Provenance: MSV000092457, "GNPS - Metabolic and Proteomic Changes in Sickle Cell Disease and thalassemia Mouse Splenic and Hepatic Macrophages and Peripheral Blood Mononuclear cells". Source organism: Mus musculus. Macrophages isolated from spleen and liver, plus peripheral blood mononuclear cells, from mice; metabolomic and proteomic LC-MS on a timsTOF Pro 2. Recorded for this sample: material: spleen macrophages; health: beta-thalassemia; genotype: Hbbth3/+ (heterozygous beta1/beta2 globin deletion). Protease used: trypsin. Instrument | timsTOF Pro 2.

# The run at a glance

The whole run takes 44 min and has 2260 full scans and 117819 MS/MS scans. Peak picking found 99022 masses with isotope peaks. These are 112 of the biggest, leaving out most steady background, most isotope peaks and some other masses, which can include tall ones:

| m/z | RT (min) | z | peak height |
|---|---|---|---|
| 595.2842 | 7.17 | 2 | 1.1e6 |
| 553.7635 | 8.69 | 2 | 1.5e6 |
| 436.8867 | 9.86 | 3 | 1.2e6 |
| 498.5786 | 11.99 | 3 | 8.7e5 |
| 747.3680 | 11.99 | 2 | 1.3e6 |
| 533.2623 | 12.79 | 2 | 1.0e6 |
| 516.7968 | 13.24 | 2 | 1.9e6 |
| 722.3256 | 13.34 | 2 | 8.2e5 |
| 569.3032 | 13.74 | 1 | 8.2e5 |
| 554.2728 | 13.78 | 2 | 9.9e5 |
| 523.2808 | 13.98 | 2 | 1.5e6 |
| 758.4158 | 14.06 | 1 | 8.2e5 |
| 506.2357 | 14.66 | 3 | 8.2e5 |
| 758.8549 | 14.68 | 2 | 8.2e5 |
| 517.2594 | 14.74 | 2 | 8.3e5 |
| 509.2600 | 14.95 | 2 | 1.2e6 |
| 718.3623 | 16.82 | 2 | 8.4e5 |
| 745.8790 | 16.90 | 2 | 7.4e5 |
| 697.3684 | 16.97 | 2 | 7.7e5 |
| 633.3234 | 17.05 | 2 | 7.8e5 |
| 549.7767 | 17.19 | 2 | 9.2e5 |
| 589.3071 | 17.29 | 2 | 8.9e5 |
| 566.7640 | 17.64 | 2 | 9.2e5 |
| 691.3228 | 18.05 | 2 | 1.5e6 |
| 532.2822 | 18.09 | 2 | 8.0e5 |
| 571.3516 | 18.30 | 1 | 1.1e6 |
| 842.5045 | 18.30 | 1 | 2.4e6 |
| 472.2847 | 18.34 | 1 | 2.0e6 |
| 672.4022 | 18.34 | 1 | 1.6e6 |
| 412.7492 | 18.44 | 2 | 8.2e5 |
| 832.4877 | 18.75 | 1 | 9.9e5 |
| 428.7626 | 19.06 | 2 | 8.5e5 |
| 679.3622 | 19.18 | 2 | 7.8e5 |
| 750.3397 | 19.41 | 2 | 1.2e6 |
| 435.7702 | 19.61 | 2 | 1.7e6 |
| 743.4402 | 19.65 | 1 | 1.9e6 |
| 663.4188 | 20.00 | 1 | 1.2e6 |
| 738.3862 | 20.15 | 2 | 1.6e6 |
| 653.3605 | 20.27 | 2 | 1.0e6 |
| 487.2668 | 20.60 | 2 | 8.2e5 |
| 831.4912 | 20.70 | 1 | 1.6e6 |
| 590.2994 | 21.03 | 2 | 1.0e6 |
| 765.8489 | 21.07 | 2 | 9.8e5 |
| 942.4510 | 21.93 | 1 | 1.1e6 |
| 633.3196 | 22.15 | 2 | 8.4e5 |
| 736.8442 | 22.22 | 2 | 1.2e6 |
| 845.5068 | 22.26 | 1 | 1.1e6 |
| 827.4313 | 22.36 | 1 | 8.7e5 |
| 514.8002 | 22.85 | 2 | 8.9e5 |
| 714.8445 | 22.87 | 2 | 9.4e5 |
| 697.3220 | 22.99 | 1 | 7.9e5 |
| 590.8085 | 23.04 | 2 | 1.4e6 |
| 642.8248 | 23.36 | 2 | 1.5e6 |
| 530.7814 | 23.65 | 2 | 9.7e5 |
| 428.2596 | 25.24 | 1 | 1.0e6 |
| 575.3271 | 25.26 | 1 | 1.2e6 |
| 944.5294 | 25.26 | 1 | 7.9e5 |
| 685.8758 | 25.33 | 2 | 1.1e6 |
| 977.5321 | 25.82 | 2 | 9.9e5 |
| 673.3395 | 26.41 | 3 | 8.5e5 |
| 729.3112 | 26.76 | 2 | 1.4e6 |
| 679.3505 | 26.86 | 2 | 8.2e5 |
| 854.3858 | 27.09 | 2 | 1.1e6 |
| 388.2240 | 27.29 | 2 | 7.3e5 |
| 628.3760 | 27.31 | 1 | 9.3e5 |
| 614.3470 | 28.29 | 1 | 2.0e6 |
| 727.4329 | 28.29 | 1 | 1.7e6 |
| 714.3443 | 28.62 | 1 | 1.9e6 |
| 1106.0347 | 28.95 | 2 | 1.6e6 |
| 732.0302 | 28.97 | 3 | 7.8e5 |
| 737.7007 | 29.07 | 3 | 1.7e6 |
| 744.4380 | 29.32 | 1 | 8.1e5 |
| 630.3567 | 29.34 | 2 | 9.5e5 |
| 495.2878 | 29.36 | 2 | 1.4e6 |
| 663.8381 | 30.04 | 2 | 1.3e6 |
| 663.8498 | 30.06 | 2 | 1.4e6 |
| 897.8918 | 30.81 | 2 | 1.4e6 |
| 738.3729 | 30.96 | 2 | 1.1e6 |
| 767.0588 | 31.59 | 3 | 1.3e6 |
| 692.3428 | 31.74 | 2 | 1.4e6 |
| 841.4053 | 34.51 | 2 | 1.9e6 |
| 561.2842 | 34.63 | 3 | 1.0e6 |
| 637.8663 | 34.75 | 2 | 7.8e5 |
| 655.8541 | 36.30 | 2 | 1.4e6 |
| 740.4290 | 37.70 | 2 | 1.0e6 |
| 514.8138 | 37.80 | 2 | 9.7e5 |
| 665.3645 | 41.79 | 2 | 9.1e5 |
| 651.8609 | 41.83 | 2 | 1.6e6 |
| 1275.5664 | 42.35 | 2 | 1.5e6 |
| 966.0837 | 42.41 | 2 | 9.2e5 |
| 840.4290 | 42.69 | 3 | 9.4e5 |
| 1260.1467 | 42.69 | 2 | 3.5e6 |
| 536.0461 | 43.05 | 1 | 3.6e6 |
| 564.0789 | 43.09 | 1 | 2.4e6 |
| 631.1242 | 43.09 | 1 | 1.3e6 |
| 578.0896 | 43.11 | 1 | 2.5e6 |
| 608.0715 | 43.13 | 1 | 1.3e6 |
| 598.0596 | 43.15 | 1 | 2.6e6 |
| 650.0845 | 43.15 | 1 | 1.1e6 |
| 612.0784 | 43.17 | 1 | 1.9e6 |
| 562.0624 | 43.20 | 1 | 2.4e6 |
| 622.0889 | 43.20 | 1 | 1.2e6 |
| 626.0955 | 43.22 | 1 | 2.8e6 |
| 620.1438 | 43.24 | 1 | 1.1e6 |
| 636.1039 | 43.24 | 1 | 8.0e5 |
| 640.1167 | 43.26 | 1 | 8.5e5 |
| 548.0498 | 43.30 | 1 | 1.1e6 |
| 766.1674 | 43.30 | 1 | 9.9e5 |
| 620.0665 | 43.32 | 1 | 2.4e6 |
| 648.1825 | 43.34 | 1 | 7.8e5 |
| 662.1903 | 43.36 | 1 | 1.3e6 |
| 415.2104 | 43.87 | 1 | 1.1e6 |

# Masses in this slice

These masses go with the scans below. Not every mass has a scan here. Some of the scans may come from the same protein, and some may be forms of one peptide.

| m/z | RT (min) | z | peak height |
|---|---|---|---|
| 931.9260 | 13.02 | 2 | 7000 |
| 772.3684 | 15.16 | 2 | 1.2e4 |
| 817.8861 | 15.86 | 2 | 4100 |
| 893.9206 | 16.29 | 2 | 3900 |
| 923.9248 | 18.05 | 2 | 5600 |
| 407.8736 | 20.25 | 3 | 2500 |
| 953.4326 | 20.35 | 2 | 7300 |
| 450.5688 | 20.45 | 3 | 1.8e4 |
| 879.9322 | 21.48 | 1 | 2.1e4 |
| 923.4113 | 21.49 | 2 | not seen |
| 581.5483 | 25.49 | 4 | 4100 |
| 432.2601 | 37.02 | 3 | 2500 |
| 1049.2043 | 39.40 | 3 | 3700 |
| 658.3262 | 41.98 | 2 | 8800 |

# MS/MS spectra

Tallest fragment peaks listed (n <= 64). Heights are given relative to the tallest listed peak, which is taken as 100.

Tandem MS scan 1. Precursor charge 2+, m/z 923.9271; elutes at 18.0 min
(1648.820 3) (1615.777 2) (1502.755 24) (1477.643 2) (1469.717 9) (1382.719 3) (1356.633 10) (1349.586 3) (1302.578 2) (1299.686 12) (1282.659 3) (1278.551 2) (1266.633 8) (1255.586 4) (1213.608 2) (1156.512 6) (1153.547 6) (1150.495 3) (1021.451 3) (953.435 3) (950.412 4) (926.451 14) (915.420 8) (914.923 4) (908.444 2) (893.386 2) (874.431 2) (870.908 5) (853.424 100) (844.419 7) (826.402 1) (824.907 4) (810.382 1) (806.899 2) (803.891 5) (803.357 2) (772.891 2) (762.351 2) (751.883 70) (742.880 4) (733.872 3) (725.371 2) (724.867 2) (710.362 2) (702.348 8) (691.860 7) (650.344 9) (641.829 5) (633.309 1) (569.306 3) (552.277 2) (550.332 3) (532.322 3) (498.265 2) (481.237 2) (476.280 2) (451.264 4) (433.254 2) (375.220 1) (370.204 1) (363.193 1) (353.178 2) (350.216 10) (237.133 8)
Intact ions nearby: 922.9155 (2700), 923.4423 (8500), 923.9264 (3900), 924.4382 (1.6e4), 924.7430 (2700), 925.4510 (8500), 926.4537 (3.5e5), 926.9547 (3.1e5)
Putative peptide: QLQQAQEAGMEEEVEK
Confidence in the match: 0.90
Source protein: Flap endonuclease 1 (Fen1, P39749)
Marked peaks:
b3-NH3+	353.178
b3+	370.204
y3+	375.220
b4-NH3+	481.237
b4+	498.265
b5-NH3+	552.277
b5+	569.306
y5+	633.309
y6+	762.351
y14++	803.357
b7+	826.402
y7+	893.386
prec-H2O++	914.923
prec-NH3++	915.420
y8+	950.412
y9+	1021.451
y10+	1150.495
y11+	1278.551
y12+	1349.586
y13+	1477.643

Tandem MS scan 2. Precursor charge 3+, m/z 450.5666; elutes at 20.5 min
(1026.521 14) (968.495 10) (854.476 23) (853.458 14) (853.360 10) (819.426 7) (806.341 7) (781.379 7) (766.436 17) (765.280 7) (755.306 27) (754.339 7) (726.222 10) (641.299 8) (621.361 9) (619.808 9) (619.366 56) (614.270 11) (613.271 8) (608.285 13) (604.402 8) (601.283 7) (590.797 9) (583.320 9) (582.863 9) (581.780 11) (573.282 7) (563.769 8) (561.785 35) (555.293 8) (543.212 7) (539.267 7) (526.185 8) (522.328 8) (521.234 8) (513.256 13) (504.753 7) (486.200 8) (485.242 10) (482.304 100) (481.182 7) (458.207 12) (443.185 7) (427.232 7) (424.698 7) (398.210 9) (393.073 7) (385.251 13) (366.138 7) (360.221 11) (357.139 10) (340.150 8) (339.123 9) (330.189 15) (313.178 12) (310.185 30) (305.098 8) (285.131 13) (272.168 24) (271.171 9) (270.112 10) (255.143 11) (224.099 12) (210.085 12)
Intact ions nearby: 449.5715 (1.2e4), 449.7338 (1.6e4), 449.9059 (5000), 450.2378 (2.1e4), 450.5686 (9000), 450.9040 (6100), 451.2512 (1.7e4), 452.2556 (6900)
Putative peptide: LGGPGDSFHPLPR
Confidence in the match: 0.99
Source protein: Alpha-L-iduronidase (Idua, P48441)
Marked peaks:
y2-NH3+	255.143
y2+	272.168
int. FH	285.131
y5++	310.185
int. PGDS	357.139
y3+	385.251
y7++	427.232
y4+	482.304
y9++	513.256
y10++	561.785
y11-NH3++	581.780
y5+	619.366
y6+	766.436
y7+	853.458
y8+	968.495

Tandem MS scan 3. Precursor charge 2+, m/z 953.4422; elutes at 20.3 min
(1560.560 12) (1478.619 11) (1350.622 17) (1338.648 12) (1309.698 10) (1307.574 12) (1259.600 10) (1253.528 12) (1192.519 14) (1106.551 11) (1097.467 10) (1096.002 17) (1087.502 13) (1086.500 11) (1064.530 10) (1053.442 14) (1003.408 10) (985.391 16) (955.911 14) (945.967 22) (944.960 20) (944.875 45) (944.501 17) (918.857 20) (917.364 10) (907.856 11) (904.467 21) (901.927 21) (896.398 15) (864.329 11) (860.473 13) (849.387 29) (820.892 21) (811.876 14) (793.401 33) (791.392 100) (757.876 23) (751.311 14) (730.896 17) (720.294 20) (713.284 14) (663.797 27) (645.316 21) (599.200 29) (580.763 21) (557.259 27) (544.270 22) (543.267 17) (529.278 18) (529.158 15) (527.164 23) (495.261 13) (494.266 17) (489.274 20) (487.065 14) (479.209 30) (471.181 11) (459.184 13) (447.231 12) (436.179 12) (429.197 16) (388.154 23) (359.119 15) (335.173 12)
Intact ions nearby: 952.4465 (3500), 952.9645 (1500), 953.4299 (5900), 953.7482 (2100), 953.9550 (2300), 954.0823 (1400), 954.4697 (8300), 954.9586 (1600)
Putative peptide: AVEEQGDDASIPEAM[Oxidation]LSK
Confidence in the match: 0.90
Source protein: DNA replication ATP-dependent helicase/nuclease DNA2 (Dna2, Q6ZQJ5)
Marked peaks:
b4+	429.197
y4+	494.266
b5+	557.259
y7+	791.392
y8+	904.467
b10-NH3+	985.391
b11-H2O+	1097.467

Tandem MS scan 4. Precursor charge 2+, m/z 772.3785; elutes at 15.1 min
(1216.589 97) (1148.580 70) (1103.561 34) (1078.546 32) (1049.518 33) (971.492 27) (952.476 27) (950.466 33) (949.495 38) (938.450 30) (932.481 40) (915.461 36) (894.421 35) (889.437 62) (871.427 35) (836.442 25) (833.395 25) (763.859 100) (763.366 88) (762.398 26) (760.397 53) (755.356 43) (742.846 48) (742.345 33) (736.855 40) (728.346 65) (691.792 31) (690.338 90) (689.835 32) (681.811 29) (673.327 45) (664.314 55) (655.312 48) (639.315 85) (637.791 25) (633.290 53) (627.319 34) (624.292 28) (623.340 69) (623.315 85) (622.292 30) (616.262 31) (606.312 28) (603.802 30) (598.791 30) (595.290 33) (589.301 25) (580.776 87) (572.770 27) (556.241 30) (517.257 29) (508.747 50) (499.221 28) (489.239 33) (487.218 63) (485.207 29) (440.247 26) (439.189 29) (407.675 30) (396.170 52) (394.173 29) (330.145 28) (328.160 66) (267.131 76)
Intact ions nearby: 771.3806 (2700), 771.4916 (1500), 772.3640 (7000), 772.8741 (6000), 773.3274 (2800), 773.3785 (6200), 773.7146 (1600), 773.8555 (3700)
Putative peptide: AQQNNVEHKVETF
Confidence in the match: 0.99
Source protein: Small ribosomal subunit protein eS7 (Rps7, P62082)
Marked peaks:
y2+	267.131
b3+	328.160
y3+	396.170
int. QQNN	485.207
b5+	556.241
y5-NH3+	606.312
y5+	623.340
a6+	627.319
b11++	639.315
b6+	655.312
y11-NH3++	664.314
b12++	689.835
y12-NH3++	728.346
y12++	736.855
y6+	760.397
prec-H2O++	763.366
prec-NH3++	763.859
y7-H2O+	871.427
y7+	889.437
y8-NH3+	971.492
b9+	1049.518
b10+	1148.580
y10+	1216.589

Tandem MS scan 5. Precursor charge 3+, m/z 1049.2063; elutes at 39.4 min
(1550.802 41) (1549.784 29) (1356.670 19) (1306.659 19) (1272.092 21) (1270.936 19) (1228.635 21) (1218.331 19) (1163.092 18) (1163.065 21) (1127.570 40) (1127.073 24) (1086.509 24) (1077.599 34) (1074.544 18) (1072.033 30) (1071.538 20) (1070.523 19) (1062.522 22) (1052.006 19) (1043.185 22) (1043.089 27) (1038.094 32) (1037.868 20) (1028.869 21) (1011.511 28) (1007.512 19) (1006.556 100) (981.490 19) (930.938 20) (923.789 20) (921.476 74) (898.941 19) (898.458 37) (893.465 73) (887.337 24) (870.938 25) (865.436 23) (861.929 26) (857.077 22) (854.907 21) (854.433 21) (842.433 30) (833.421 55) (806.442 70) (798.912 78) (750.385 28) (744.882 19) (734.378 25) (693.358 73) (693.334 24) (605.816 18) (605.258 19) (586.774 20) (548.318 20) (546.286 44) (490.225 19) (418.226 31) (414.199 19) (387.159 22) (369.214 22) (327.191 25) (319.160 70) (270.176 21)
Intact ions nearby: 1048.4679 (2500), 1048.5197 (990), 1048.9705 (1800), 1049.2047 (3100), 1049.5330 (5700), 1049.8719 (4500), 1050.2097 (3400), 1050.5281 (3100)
Putative peptide: ISSVQFHPGAQVVM[Oxidation]VSGVDNAISLFQVDGK
Confidence in the match: 0.90
Source protein: U3 small nucleolar RNA-associated protein 18 homolog (Utp18, Q5SSI6)
Marked peaks:
y3+	319.160
b4-H2O+	369.214
int. DNAI	414.199
y4+	418.226
y5+	546.286
y6+	693.358
b15++	798.912
y7+	806.442
b16-H2O++	833.421
b16++	842.433
b17-H2O++	861.929
b17++	870.938
y8+	893.465
y17++	898.458
y9+	1006.556
b10-NH3+	1007.512
y29+++	1011.511
prec-H2O+++	1043.185
b21++	1070.523
y10+	1077.599
b22++	1127.073
b22++ isotope	1127.570
y12+	1306.659
y15+	1549.784

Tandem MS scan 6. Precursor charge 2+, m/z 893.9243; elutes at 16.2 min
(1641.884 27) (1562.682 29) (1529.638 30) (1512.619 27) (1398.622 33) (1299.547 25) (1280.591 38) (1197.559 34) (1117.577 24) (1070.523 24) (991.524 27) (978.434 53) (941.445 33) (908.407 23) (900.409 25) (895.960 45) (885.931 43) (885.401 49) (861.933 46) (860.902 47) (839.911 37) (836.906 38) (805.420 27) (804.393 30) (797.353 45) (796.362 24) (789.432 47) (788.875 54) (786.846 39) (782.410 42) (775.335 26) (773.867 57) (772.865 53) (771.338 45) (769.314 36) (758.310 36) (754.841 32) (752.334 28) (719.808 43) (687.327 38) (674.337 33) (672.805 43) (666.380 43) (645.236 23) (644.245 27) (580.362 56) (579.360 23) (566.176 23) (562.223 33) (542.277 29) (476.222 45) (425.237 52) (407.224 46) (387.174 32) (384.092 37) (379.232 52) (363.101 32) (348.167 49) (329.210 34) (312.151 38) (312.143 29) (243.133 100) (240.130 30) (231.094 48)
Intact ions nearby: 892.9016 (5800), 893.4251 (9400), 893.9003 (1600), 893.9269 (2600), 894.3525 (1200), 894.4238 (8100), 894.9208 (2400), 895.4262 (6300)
Putative peptide: EISIM[Oxidation]QQC[Carbamidomethyl]DSPHVVK
Confidence in the match: 0.90
Source protein: Serine/threonine-protein kinase 4 (Stk4, Q9JI11)
Marked peaks:
b2+	243.133
b3-H2O+	312.151
b4-H2O+	425.237
y5+	579.360
y11++	672.805
b13++	771.338
y13++	772.865
y8+	941.445
y10+	1197.559

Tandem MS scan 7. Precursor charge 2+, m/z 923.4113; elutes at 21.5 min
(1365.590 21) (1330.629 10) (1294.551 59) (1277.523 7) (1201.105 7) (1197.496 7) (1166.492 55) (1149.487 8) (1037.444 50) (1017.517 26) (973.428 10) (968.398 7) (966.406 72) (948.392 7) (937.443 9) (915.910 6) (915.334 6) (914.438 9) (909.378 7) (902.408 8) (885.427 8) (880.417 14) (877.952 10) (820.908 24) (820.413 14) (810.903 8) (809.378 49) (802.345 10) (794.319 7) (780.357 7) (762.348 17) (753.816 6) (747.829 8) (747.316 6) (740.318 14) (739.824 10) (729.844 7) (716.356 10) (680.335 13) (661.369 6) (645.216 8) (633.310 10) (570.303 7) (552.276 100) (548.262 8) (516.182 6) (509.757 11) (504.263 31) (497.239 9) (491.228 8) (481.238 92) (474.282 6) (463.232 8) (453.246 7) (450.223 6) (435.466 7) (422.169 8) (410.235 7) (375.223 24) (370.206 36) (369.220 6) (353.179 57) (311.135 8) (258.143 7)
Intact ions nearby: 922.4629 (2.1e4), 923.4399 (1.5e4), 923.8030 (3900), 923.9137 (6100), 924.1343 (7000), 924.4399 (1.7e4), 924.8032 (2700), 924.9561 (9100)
Compared with scan 1, this peptide measures about 1.03 Da lighter. Shared peaks include scan 1's y3+, y5+ and y6+.
Putative peptide: [Gln->pyro-Glu]-QLQQAQEAGM[Oxidation]EEEVEK
Confidence in the match: 0.99
Source protein: Flap endonuclease 1 (Fen1, P39749)
Marked peaks:
y2-H2O+	258.143
b3+	353.179
int. LQQ	370.206
y3+	375.223
a4+	453.246
b4-H2O+	463.232
b4+	481.238
y4+	504.263
b5+	552.276
y5+	633.310
b6+	680.335
y13++	747.316
y6+	762.348
y14-H2O++	802.345
b7+	809.378
b8+	880.417
y8-CH4SO+	902.408
y7+	909.378
b9+	937.443
y8-H2O+	948.392
y8+	966.406
y9+	1037.444
y10+	1166.492
y11-NH3+	1277.523
y11+	1294.551
y12+	1365.590

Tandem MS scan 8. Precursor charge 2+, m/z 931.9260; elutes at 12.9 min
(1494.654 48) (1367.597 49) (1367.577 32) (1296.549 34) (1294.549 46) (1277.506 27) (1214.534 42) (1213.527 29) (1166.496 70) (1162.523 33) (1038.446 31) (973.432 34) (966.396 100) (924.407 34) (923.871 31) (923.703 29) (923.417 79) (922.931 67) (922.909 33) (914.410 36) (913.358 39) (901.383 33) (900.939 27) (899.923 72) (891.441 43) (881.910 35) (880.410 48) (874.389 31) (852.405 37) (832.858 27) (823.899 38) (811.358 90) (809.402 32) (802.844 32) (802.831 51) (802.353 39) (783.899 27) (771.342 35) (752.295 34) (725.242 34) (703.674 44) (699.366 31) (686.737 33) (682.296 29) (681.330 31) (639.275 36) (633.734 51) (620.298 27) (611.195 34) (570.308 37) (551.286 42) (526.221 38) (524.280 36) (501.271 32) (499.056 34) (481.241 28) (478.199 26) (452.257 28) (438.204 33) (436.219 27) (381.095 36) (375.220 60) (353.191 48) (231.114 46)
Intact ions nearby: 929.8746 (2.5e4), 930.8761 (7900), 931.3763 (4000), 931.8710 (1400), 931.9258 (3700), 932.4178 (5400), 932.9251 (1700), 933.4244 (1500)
Relative to scan 1, the neutral mass is about 16.00 Da heavier. The peaks in common include that scan's y3+. Shifted by that mass, divided by the ion's charge: that scan's y8+ to 966.396, y10+ to 1166.496, y11+ to 1294.549, y14++ to 811.358.
Putative peptide: QLQQAQEAGM[Oxidation]EEEVEK
Confidence in the match: 0.90
Source protein: Flap endonuclease 1 (Fen1, P39749)
Marked peaks:
y3+	375.220
b4-NH3+	481.241
b5-H2O+	551.286
y11-NH3++	639.275
y14-H2O++	802.353
y14-NH3++	802.844
y14++	811.358
b8-NH3+	880.410
prec-CH4SO++	899.923
prec-H2O++	922.931
prec-NH3++	923.417
y8+	966.396
y10+	1166.496
b11-NH3+	1213.527
b11-NH3+ isotope	1214.534
y11-NH3+	1277.506
y11+	1294.549

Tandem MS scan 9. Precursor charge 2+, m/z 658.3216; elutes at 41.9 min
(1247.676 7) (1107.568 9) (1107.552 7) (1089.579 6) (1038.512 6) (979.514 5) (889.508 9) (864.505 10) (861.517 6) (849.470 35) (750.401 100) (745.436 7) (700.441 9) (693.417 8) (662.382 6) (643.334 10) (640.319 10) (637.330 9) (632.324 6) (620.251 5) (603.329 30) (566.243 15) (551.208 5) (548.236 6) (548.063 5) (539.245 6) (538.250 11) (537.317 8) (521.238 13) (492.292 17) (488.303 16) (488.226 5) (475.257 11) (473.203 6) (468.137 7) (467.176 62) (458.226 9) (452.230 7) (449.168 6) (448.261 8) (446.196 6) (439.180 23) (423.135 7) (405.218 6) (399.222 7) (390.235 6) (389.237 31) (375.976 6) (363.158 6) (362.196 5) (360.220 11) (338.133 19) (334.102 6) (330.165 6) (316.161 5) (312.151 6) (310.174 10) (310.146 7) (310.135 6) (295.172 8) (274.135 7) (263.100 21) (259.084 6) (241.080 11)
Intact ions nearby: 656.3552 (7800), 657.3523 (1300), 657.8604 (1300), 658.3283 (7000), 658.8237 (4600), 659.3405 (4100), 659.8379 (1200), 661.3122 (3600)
Putative peptide: [Gln->pyro-Glu]-QPEEVFDVLEK
Confidence in the match: 0.99
Source protein: Serine/threonine-protein kinase 4 (Stk4, Q9JI11) (or a close relative)
Marked peaks:
int. FD	263.100
a3+	310.135
b3+	338.133
y3+	389.237
a4+	439.180
b4-H2O+	449.168
b4+	467.176
y4+	488.303
a5+	538.250
b5-H2O+	548.236
b5+	566.243
y5+	603.329
y6+	750.401
y7+	849.470
y9+	1107.552

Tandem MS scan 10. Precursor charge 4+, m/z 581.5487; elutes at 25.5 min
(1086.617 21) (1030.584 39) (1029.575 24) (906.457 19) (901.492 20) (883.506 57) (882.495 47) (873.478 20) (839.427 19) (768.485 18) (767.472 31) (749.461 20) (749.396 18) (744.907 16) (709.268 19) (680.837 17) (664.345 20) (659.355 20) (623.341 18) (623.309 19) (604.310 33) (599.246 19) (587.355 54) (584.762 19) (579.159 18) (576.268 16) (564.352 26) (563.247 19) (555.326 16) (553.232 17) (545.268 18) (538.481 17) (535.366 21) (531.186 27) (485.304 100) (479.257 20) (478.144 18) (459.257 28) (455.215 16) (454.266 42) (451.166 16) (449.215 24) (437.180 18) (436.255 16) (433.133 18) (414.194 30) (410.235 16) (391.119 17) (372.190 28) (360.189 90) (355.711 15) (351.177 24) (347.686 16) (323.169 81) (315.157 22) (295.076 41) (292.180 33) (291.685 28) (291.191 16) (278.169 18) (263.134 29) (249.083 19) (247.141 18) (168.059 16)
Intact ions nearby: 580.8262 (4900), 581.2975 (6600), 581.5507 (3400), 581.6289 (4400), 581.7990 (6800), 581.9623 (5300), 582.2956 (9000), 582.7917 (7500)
Putative peptide: M[Oxidation]M[Oxidation]ENGIKPVYVFDGKPPQLK
Confidence in the match: 0.90
Source protein: a variant or close relative of Flap endonuclease 1 (Fen1, P39749)
Marked peaks:
y5++	291.685
b2+	295.076
y4+	485.304
b5-CH4SO+	531.186
y7+	767.472
y8+	882.495
y9+	1029.575

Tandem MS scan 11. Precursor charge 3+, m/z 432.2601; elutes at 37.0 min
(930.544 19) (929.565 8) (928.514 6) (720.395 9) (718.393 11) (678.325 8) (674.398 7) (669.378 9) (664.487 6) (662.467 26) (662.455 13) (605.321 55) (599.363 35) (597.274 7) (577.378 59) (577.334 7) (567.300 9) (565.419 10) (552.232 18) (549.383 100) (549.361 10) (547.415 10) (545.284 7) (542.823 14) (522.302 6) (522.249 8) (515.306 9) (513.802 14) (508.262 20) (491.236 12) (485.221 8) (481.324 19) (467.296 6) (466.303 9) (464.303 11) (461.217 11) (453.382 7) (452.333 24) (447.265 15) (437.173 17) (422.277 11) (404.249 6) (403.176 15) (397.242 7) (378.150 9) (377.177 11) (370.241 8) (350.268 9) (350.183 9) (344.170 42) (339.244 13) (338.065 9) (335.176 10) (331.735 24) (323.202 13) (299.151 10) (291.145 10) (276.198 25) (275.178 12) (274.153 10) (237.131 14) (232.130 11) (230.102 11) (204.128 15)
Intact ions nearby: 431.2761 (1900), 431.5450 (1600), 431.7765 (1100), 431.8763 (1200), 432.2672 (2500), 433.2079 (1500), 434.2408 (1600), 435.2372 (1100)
Putative peptide: PLRPLLPFWR
Confidence in the match: 0.99
Source protein: Alpha-L-iduronidase (Idua, P48441)
Marked peaks:
a3+	339.244
y2-NH3+	344.170
b4-NH3+	447.265
b4+	464.303
y3-NH3+	491.236
y3+	508.262
y8++	542.823
a5+	549.383
b5+	577.378
y9++	599.363
y4+	605.321
y5+	718.393

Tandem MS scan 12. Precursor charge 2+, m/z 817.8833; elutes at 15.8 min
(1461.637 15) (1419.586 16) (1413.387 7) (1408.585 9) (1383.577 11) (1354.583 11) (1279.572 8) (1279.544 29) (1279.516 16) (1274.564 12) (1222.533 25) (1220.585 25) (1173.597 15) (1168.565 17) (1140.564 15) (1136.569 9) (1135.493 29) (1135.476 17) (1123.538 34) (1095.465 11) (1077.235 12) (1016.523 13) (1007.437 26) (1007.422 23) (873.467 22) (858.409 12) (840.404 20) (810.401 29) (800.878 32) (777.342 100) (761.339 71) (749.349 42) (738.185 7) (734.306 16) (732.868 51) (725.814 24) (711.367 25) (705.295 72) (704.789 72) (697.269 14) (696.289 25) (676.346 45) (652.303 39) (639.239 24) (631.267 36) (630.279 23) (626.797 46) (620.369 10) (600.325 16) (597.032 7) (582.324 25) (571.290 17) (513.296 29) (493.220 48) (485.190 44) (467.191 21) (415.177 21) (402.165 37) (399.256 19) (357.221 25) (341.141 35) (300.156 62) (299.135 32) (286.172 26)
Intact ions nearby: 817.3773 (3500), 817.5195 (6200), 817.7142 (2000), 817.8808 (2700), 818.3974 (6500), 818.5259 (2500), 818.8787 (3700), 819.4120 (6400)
Putative peptide: ILEGSGATEFHC[Carbamidomethyl]SAR
Confidence in the match: 0.99
Source protein: Copper homeostasis protein cutC homolog (Cutc, Q9D8X1)
Marked peaks:
int. LEG	300.156
y4+	493.220
y5+	630.279
y12-H2O++	631.267
y13-NH3++	696.289
y13++	704.789
y13++ isotope	705.295
b8-H2O+	711.367
y14++	761.339
y6+	777.342
b9-H2O+	840.404
b9+	858.409
y8+	1007.437
y10+	1135.493
y11+	1222.533
y12+	1279.544
y13+	1408.585

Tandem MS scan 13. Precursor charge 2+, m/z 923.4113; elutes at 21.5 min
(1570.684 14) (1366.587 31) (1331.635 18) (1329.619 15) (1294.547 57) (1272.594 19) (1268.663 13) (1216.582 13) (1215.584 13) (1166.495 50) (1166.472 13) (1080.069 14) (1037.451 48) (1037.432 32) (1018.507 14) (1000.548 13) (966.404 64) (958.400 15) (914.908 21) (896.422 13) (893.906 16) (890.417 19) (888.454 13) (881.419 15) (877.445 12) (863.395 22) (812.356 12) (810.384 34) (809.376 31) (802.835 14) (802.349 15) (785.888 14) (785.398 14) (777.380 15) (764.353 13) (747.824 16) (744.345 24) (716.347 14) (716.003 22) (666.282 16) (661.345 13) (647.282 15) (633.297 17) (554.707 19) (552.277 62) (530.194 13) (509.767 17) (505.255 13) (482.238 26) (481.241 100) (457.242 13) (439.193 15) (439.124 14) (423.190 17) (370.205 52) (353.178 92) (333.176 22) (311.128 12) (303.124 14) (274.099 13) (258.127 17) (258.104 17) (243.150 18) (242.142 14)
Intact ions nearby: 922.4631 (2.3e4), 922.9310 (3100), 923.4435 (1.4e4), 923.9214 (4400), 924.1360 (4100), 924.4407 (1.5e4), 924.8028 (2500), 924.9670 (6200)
Same precursor as scan 7 and at about the same time. Shared peaks include that scan's b4+, b5+, b7+, y5+, y8+, y9+, y10+ and y11+.
Putative peptide: [Gln->pyro-Glu]-QLQQAQEAGM[Oxidation]EEEVEK
Confidence in the match: 0.99
Source protein: Flap endonuclease 1 (Fen1, P39749)
Marked peaks:
b3+	353.178
b4+	481.241
b5+	552.277
y5+	633.297
y6-H2O+	744.345
y14-H2O++	802.349
y14-NH3++	802.835
b7+	809.376
b8-NH3+	863.395
prec-NH3++	914.908
y8+	966.404
y9+	1037.451
y10+	1166.495
y11+	1294.547
b14+	1570.684

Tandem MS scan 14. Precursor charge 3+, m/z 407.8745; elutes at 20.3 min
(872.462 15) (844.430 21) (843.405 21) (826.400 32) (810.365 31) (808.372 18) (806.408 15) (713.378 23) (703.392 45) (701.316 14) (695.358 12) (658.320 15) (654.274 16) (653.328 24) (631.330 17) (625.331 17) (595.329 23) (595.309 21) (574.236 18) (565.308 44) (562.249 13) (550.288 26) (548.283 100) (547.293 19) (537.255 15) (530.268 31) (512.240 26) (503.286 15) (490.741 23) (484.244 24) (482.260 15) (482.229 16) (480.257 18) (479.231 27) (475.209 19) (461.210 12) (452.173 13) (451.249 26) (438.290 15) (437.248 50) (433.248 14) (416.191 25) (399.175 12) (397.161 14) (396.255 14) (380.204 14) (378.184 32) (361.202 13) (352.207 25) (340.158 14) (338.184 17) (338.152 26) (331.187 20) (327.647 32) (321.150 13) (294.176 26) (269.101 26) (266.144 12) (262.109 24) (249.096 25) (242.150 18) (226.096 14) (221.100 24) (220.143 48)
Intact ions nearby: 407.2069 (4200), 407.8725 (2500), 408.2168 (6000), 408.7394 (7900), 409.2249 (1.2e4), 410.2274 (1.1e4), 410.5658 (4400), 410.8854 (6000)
Putative peptide: LQHMFQVYR
Confidence in the match: 0.99
Source protein: Antigen-presenting glycoprotein CD1d1 (Cd1d1, P11609) (or a close relative)
Marked peaks:
b2+	242.150
y2-NH3+	321.150
y2+	338.184
b3-H2O+	361.202
y3+	437.248
y7-NH3++	482.229
y7++	490.741
y4-NH3+	548.283
y4+	565.308
y5-NH3+	695.358
y6-NH3+	826.400
y6+	843.405

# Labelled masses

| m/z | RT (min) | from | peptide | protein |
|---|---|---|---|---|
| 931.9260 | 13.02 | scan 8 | QLQQAQEAGM[Oxidation]EEEVEK | Fen1 |
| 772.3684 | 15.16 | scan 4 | AQQNNVEHKVETF | Rps7 |
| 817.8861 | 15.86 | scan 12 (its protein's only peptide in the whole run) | ILEGSGATEFHC[Carbamidomethyl]SAR | Cutc (rests on one peptide) |
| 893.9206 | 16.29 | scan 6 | EISIM[Oxidation]QQC[Carbamidomethyl]DSPHVVK | Stk4 |
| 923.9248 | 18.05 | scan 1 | QLQQAQEAGMEEEVEK | Fen1 |
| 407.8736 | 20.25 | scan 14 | LQHMFQVYR | Cd1d1 (or a close relative) |
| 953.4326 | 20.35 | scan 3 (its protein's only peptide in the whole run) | AVEEQGDDASIPEAM[Oxidation]LSK | Dna2 (rests on one peptide) |
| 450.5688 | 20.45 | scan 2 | LGGPGDSFHPLPR | Idua |
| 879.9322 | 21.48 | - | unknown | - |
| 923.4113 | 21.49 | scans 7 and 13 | [Gln->pyro-Glu]-QLQQAQEAGM[Oxidation]EEEVEK | Fen1 |
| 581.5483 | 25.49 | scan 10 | M[Oxidation]M[Oxidation]ENGIKPVYVFDGKPPQLK | a variant or close relative of Fen1 |
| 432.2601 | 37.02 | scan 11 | PLRPLLPFWR | Idua |
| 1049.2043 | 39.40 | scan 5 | ISSVQFHPGAQVVM[Oxidation]VSGVDNAISLFQVDGK | Utp18 |
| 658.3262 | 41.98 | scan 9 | [Gln->pyro-Glu]-QPEEVFDVLEK | Stk4 (or a close relative) |

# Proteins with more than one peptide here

- Scans 1, 7, 8, 10 and 13: 2 peptides of Flap endonuclease 1 (Fen1, P39749) or of its close relatives.
- Scans 2 and 11: 2 peptides of Alpha-L-iduronidase (Idua, P48441). These scans cover residues 29-38 and 208-220 of its 634 residues.
- Scans 6 and 9: 2 peptides of Serine/threonine-protein kinase 4 (Stk4, Q9JI11). These scans cover residues 25-35 and 73-87 of its 487 residues. 1 of the peptides could also come from a close relative.